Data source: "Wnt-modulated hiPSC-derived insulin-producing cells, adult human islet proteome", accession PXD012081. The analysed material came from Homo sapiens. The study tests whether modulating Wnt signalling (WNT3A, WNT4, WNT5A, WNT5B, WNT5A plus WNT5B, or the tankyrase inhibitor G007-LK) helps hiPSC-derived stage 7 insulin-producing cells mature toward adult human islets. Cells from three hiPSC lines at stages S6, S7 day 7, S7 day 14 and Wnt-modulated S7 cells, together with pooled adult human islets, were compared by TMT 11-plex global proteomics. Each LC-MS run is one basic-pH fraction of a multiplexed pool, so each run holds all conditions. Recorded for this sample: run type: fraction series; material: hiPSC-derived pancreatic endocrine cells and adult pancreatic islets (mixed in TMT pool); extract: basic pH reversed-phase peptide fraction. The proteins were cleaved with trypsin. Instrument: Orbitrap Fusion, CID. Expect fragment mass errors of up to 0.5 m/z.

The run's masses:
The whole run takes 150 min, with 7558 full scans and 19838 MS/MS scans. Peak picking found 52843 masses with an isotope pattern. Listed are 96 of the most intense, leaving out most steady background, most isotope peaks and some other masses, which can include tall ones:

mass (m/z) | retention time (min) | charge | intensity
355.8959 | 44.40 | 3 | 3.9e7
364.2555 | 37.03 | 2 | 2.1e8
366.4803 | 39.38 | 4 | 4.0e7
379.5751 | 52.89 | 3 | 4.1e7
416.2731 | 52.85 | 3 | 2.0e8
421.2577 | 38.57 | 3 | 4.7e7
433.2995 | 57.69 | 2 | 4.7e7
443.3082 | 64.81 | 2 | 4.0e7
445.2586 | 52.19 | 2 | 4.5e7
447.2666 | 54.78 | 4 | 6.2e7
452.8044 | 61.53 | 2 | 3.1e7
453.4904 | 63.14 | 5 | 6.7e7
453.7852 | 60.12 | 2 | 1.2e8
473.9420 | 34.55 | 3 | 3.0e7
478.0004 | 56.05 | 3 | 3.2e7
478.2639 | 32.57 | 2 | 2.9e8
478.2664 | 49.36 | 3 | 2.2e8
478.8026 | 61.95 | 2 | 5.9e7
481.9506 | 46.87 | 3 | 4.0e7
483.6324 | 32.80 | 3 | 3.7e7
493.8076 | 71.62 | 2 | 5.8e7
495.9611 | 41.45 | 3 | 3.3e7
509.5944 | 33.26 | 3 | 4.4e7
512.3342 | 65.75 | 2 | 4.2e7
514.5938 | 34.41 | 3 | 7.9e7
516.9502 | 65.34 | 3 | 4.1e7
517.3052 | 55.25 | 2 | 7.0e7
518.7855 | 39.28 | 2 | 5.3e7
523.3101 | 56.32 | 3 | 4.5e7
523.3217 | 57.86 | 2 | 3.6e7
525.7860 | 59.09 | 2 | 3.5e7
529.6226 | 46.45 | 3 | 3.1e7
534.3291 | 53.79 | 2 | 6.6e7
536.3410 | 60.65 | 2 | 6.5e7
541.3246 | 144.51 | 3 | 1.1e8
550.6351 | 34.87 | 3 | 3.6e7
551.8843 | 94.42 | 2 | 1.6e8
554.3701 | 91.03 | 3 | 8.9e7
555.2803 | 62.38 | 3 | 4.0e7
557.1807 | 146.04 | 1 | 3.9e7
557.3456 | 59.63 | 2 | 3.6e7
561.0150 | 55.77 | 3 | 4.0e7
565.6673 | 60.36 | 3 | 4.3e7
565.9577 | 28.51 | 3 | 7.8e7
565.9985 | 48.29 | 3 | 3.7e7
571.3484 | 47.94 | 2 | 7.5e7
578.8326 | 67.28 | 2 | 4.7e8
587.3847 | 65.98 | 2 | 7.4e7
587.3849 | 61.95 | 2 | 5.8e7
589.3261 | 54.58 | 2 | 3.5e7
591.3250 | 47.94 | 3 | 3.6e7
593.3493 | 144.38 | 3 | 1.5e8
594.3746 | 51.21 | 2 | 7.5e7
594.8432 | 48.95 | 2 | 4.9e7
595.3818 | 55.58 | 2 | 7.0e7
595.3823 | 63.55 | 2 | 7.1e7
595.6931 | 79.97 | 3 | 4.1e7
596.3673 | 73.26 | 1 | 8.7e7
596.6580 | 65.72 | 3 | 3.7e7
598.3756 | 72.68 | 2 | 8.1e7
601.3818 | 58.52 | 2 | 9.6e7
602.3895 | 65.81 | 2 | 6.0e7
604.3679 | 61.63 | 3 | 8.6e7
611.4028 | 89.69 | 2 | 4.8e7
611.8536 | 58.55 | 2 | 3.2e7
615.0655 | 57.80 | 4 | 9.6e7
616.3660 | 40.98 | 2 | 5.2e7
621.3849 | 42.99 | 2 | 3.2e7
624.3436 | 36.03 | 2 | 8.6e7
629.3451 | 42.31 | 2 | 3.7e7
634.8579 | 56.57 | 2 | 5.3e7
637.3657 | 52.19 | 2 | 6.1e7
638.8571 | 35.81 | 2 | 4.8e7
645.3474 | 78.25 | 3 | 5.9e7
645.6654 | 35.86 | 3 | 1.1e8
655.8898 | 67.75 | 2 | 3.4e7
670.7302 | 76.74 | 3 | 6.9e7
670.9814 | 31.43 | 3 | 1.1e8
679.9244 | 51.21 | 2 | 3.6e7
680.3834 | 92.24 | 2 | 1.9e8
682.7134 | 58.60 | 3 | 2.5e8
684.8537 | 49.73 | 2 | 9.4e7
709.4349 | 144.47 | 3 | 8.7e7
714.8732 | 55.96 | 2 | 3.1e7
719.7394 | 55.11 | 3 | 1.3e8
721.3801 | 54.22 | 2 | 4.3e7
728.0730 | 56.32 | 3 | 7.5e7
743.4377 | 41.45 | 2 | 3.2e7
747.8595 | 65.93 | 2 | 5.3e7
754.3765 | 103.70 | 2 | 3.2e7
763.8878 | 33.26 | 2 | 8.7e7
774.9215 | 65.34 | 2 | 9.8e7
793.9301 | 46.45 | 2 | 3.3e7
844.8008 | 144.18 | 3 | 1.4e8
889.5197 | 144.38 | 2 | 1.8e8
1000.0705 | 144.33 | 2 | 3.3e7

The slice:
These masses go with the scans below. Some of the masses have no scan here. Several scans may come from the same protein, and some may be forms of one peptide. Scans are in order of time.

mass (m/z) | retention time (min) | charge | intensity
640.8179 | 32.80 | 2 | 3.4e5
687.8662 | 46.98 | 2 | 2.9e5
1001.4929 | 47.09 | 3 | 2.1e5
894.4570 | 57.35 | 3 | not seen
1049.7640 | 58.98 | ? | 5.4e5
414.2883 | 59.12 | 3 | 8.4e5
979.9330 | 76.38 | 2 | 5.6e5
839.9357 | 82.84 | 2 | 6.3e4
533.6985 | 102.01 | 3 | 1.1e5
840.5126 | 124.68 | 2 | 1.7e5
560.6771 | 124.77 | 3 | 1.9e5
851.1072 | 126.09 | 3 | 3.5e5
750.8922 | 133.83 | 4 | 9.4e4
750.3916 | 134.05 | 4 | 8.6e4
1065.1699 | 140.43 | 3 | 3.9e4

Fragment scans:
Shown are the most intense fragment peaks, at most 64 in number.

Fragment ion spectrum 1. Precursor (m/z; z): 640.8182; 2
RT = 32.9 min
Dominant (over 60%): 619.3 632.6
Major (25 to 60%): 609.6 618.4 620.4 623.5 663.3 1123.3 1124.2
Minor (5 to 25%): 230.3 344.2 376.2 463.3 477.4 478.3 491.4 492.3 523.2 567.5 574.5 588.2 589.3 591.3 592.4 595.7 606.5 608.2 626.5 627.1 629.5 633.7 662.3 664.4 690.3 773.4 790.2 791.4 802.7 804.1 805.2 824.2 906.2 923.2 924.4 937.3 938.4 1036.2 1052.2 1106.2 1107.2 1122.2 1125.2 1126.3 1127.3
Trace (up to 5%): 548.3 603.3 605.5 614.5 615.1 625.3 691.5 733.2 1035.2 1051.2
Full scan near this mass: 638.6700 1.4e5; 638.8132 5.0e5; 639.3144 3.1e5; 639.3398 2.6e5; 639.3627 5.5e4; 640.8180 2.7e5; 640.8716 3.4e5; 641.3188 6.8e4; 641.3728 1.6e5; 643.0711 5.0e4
Peak labels: {"618.4": "y5", "733.2": "y6", "477.4": "b2", "548.3": "b3", "663.3": "b4"}
Putative peptide: [+229.1629]-SC[+57.0215]ADC[+57.0215]VLAR [99%]
From: Semaphorin-4C (SEMA4C, Q9C0C4)

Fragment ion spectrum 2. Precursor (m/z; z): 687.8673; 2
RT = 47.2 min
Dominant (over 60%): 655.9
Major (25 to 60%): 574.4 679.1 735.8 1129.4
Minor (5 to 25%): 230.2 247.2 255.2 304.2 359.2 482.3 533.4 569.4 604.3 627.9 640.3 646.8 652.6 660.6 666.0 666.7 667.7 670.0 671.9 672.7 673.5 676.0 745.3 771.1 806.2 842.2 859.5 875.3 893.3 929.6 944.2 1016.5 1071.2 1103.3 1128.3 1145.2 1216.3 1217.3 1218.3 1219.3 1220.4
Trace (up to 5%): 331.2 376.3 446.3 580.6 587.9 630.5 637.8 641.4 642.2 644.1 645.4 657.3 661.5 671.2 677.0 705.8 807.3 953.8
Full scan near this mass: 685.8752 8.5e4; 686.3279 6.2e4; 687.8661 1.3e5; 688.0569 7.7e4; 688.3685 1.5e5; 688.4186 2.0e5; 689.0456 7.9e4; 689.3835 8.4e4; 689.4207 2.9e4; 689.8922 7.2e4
Peak labels: {"482.3": "y4", "569.4": "y5", "640.3": "y6", "929.6": "y9", "1016.5": "y10", "359.2": "b1", "446.3": "b2", "533.4": "b3", "604.3": "b4", "806.2": "b6", "893.3": "b7", "255.2": "y2-NH3", "875.3": "b7-H2O", "331.2": "a1", "679.1": "precursor-H2O++", "641.4": "y6 iso1", "807.3": "b6 iso1"}
Putative peptide: [+229.1629]-ESSAMASPLPR [99%]
From: 182 kDa tankyrase-1-binding protein (TNKS1BP1, Q9C0C2)

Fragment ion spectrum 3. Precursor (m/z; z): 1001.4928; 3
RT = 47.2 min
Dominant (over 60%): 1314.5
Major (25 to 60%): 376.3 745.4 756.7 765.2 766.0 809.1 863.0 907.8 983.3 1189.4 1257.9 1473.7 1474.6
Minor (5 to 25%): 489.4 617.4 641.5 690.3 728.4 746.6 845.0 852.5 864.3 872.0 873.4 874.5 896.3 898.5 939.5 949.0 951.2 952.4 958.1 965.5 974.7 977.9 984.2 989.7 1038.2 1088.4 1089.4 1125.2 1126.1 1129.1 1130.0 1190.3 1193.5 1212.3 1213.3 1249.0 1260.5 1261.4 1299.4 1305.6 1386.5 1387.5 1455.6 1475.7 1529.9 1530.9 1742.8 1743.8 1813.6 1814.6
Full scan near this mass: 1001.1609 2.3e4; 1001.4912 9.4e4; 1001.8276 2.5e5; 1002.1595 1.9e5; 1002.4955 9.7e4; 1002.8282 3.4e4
Peak labels: {"376.3": "y1", "489.4": "y2", "617.4": "y3", "745.4": "y4", "873.4": "y5", "1088.4": "y7", "1189.4": "y8", "1260.5": "y9", "1529.9": "y12", "765.2": "y12++", "809.1": "y13++", "852.5": "y14++", "896.3": "y15++", "939.5": "y16++", "983.3": "y17++", "690.3": "b4", "864.3": "b6", "951.2": "b7", "1038.2": "b8", "1212.3": "b10", "1299.4": "b11", "1386.5": "b12", "1473.7": "b13", "1742.8": "b16", "872.0": "b16++", "1813.6": "b17", "907.8": "b17++", "958.1": "b18++", "1193.5": "b22++", "1257.9": "b23++", "1314.5": "b24++", "1455.6": "b13-H2O", "863.0": "b16-H2O++", "898.5": "b17-H2O++", "949.0": "b18-H2O++", "728.4": "y4-NH3 or b13-H2O++", "874.5": "y5 iso1", "1089.4": "y7 iso1", "1190.3": "y8 iso1", "1213.3": "b10 iso1", "1261.4": "y9 iso1", "1387.5": "b12 iso1", "1474.6": "b13 iso1", "1530.9": "y12 iso1", "1743.8": "b16 iso1", "1814.6": "b17 iso1"}
Putative peptide: [+229.1629]-MAEESSSSSSSSSPTAATSQQQQLK[+229.1629] [99%]
From: Cullin-4B (CUL4B, Q13620)

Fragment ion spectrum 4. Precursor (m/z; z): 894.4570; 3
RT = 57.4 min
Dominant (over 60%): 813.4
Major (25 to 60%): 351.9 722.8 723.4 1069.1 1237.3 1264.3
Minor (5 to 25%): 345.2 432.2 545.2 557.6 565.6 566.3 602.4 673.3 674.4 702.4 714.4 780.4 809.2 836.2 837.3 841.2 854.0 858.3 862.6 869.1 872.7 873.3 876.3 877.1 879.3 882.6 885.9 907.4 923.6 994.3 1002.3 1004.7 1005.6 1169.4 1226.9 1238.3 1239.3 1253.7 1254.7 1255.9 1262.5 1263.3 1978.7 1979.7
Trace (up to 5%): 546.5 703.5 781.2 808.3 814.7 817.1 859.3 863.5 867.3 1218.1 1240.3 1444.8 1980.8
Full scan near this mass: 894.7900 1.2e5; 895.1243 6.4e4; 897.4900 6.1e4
Peak labels: {"702.4": "y4", "351.9": "y4++", "566.3": "y8++", "1444.8": "y11", "722.8": "y11++", "780.4": "y12++", "923.6": "y15++", "1069.1": "y18++", "1169.4": "y20++", "345.2": "b1", "432.2": "b2", "545.2": "b3", "602.4": "b4", "673.3": "b5", "836.2": "b6", "907.4": "b7", "994.3": "b8", "869.1": "b15++", "1979.7": "b17", "808.3": "a6", "557.6": "y13-H2O+++ or y13-NH3+++", "674.4": "b5 iso1", "703.5": "y4 iso1", "837.3": "b6 iso1", "1980.8": "b17 iso1"}
Putative peptide: [+229.1629]-DSLGAYASQDANEQGQDLGK[+229.1629]R [99%]
From: 182 kDa tankyrase-1-binding protein (TNKS1BP1, Q9C0C2)

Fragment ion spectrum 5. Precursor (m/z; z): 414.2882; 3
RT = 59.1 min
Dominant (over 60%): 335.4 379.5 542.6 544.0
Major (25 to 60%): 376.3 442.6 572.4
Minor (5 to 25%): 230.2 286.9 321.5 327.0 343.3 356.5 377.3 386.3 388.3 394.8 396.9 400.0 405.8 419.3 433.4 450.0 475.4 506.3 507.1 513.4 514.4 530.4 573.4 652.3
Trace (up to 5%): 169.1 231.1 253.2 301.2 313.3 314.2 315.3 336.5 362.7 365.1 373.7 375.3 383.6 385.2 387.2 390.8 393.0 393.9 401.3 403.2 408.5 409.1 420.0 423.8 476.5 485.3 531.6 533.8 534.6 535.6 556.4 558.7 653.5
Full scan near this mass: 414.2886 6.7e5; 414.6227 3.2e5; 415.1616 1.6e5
Peak labels: {"376.3": "y1", "475.4": "y2", "572.4": "y3", "286.9": "y3++", "450.0": "y6++", "343.3": "b1", "513.4": "b3", "335.4": "b4++", "433.4": "b6++", "315.3": "a1", "377.3": "y1 iso1", "476.5": "y2 iso1", "514.4": "b3 iso1", "573.4": "y3 iso1"}
Putative peptide: [+229.1629]-LGLRPVK[+229.1629] [98%]
From: Large ribosomal subunit protein mL53 (MRPL53, Q96EL3)

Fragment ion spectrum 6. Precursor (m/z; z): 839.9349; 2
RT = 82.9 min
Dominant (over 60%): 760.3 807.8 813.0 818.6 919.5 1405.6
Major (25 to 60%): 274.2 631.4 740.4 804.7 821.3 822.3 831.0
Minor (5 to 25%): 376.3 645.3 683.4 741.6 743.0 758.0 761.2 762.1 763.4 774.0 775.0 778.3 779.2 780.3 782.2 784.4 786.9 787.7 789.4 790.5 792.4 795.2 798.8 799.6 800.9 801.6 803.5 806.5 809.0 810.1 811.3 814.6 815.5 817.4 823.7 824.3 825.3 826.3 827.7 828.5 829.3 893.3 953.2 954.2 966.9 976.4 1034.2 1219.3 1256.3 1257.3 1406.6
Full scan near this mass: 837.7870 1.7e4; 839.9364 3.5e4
Peak labels: none made
Putative peptide: not identified

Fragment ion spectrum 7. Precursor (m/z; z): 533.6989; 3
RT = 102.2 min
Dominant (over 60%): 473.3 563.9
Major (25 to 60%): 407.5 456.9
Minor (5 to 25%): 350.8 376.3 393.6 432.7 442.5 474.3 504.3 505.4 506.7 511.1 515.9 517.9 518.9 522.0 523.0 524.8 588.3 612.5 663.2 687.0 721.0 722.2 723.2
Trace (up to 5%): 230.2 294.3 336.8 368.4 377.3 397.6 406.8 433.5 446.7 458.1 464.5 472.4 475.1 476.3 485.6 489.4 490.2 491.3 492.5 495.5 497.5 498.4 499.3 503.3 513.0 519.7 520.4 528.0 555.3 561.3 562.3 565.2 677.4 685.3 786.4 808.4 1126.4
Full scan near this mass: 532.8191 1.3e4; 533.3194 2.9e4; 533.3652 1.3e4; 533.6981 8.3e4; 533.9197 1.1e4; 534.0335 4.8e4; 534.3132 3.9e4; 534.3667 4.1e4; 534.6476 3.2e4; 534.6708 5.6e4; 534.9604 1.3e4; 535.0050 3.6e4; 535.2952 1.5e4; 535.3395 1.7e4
Peak labels: {"376.3": "y1", "473.3": "y2", "588.3": "y3", "786.4": "y5", "407.5": "b3++", "456.9": "b4++", "563.9": "b6++", "612.5": "b7++", "506.7": "b5++ or y7++", "377.3": "y1 iso1", "474.3": "y2 iso1"}
Putative peptide: [+229.1629]-K[+229.1629]LLVVDPK[+229.1629] [99%]
From: Serine/threonine-protein kinase Chk2 (CHEK2, O96017)

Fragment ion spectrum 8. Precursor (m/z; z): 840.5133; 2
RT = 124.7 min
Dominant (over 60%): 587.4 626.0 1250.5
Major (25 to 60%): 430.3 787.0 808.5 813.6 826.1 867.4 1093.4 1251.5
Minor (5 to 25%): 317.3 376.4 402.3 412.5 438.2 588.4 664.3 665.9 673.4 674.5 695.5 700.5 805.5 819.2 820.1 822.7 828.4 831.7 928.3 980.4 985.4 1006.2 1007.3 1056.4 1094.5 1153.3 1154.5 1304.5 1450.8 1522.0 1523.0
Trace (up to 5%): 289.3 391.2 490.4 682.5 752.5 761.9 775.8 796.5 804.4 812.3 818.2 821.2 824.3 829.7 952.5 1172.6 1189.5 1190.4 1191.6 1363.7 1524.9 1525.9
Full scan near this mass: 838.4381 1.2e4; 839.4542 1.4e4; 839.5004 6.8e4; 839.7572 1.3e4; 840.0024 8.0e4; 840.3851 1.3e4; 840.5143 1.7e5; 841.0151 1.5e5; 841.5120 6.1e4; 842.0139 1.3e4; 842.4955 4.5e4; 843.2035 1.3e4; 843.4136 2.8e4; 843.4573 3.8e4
Peak labels: {"376.4": "y1", "490.4": "y2", "587.4": "y3", "700.5": "y4", "813.6": "y5", "985.4": "y7", "1250.5": "y10", "626.0": "y10++", "1363.7": "y11", "317.3": "b1", "430.3": "b2", "695.5": "b5", "752.5": "b6", "867.4": "b7", "980.4": "b8", "1093.4": "b9", "796.5": "y5-NH3", "1172.6": "b10-H2O", "289.3": "a1", "402.3": "a2", "952.5": "a8", "831.7": "precursor-H2O++", "588.4": "y3 iso1", "1094.5": "b9 iso1", "1251.5": "y10 iso1"}
Putative peptide: [+229.1629]-SLPPAGDILPNK[+229.1629] [90%]
From: Chymotrypsin-like elastase family member 3A (CELA3A, P09093)

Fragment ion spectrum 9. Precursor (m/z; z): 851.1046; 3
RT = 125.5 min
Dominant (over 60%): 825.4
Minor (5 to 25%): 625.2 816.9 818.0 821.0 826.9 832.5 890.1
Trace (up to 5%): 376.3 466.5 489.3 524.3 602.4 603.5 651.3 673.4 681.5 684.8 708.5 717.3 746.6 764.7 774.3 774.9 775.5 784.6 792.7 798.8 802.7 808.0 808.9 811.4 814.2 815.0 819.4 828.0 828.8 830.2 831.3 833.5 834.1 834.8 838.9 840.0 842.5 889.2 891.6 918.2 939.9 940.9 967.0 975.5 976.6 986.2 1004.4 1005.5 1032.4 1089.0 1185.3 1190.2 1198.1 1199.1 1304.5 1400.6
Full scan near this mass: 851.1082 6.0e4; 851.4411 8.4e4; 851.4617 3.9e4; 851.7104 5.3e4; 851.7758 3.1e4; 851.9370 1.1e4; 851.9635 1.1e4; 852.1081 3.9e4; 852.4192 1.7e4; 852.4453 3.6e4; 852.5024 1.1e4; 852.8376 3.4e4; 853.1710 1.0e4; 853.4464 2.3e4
Peak labels: {"376.3": "y1", "489.3": "y2", "602.4": "y3", "673.4": "y4", "466.5": "b7++", "625.2": "b10++", "939.9": "b15++", "975.5": "b16++"}
Putative peptide: [+229.1629]-RGTGQSDDSDIWDDTALIK[+229.1629] [99%]
From: Survival motor neuron protein (SMN1, Q16637)

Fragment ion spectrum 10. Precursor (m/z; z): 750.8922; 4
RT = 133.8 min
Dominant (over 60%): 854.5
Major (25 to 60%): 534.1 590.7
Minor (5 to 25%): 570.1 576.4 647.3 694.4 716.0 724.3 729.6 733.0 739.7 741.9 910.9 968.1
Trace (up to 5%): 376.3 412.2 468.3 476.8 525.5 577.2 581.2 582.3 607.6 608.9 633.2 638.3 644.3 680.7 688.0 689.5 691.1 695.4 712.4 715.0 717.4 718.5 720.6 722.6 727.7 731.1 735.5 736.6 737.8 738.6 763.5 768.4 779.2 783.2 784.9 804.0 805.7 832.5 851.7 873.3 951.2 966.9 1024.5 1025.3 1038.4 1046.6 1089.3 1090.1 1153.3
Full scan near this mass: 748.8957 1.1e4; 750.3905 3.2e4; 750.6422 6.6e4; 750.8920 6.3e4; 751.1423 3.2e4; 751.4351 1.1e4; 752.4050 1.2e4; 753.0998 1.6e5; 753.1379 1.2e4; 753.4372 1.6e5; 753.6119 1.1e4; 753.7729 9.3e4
Peak labels: {"724.3": "y12++", "910.9": "y15++", "966.9": "y16++", "1024.5": "y17++", "1089.3": "y18++", "1153.3": "y19++", "468.3": "b2", "581.2": "b3", "694.4": "b4", "534.1": "b7++", "590.7": "b8++", "647.3": "b9++", "570.1": "y14+++ or y5-NH3", "582.3": "b3 iso1"}
Putative peptide: [+229.1629]-THLIQEDILPYC[+57.0215]RPTFPTSNNPR with an M+2 precursor [60%] / [+229.1629]-THLIQEDILPYC[+57.0215]RPTFPTSN[+0.9840]NPR with an M+1 precursor [25%] / [+229.1629]-THLIQEDILPYC[+57.0215]RPTFPTSNN[+0.9840]PR with an M+1 precursor [10%]
From: Roundabout homolog 1 (ROBO1, Q9Y6N7)

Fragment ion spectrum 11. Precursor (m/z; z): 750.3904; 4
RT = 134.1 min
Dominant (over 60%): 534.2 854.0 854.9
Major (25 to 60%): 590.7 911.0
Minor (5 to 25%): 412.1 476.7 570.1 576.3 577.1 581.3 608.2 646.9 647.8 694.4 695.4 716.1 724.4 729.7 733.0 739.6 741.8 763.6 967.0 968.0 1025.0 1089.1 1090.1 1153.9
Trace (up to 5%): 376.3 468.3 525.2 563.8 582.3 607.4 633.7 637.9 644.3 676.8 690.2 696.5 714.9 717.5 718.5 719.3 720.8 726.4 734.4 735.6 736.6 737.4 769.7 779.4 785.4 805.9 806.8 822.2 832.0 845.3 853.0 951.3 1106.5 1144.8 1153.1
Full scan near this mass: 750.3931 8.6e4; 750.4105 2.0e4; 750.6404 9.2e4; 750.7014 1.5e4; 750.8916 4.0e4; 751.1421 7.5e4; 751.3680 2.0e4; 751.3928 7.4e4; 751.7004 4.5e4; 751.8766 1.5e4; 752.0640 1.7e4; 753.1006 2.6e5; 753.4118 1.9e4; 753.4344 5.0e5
Peak labels: {"785.4": "y7", "854.0": "y14++", "967.0": "y16++", "1089.1": "y18++", "1153.1": "y19++", "468.3": "b2", "581.3": "b3", "694.4": "b4", "412.1": "b5++", "476.7": "b6++", "534.2": "b7++", "590.7": "b8++", "646.9": "b9++", "1025.0": "y17++ or b15-H2O++"}
Putative peptide: [+229.1629]-THLIQEDILPYC[+57.0215]RPTFPTSNNPR [90%]
From: Roundabout homolog 1 (ROBO1, Q9Y6N7)

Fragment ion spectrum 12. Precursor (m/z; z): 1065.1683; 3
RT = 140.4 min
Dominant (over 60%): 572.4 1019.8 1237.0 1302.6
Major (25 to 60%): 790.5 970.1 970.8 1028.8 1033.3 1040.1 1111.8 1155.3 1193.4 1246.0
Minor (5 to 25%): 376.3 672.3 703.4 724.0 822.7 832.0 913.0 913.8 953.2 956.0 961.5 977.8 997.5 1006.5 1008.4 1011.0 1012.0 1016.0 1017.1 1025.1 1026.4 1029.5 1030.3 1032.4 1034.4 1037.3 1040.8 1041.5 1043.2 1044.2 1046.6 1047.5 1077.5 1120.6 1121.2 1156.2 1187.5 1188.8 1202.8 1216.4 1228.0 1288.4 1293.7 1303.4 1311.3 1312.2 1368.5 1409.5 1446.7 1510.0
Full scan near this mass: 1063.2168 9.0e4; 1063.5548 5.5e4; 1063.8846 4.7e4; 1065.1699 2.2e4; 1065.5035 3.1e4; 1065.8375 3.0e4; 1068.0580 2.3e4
Peak labels: {"376.3": "y1", "572.4": "y3", "703.4": "y4", "790.5": "y5", "953.2": "y6", "1040.1": "y7", "1155.3": "y8", "1368.5": "y10", "672.3": "b4", "1216.4": "b8", "1446.7": "b10", "724.0": "b10++", "832.0": "b12++", "970.1": "b14++", "1019.8": "b15++", "1077.5": "b16++", "1121.2": "b17++", "1202.8": "b18++", "1246.0": "b19++", "1311.3": "b20++", "1409.5": "b22++", "1011.0": "b15-H2O++", "1111.8": "b17-H2O++", "1237.0": "b19-H2O++", "1302.6": "b20-H2O++", "1193.4": "y18++ or b18-H2O++", "1156.2": "y8 iso1"}
Putative peptide: [+229.1629]-TLLDHEYDDDSEYNVDSYSMPVK[+229.1629] [99%]
From: Clavesin-2 (CLVS2, Q5SYC1)

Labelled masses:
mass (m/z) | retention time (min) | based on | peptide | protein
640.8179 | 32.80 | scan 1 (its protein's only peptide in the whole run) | [+229.1629]-SC[+57.0215]ADC[+57.0215]VLAR | SEMA4C (rests on one peptide)
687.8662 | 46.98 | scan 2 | [+229.1629]-ESSAMASPLPR | TNKS1BP1
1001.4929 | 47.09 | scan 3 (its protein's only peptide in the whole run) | [+229.1629]-MAEESSSSSSSSSPTAATSQQQQLK[+229.1629] | CUL4B (rests on one peptide)
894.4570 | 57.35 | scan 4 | [+229.1629]-DSLGAYASQDANEQGQDLGK[+229.1629]R | TNKS1BP1
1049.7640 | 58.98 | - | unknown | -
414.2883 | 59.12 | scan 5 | [+229.1629]-LGLRPVK[+229.1629] | MRPL53
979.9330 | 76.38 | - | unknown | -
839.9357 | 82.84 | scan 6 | unknown | -
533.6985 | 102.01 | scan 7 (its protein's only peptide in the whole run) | [+229.1629]-K[+229.1629]LLVVDPK[+229.1629] | CHEK2 (rests on one peptide)
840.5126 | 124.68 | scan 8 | [+229.1629]-SLPPAGDILPNK[+229.1629] | CELA3A
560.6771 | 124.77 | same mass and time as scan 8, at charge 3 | [+229.1629]-SLPPAGDILPNK[+229.1629] | CELA3A
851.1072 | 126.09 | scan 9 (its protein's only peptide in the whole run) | [+229.1629]-RGTGQSDDSDIWDDTALIK[+229.1629] | SMN1 (rests on one peptide)
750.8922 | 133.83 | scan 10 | [+229.1629]-THLIQEDILPYC[+57.0215]RPTFPTSNNPR with an M+2 precursor (uncertain) | ROBO1
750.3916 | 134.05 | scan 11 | [+229.1629]-THLIQEDILPYC[+57.0215]RPTFPTSNNPR | ROBO1
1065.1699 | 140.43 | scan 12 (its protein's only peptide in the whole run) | [+229.1629]-TLLDHEYDDDSEYNVDSYSMPVK[+229.1629] | CLVS2 (rests on one peptide)

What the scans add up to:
- Scans 2 and 4: 2 peptides of 182 kDa tankyrase-1-binding protein (TNKS1BP1, Q9C0C2). These scans cover residues 8-18 and 892-912 of its 1729 residues.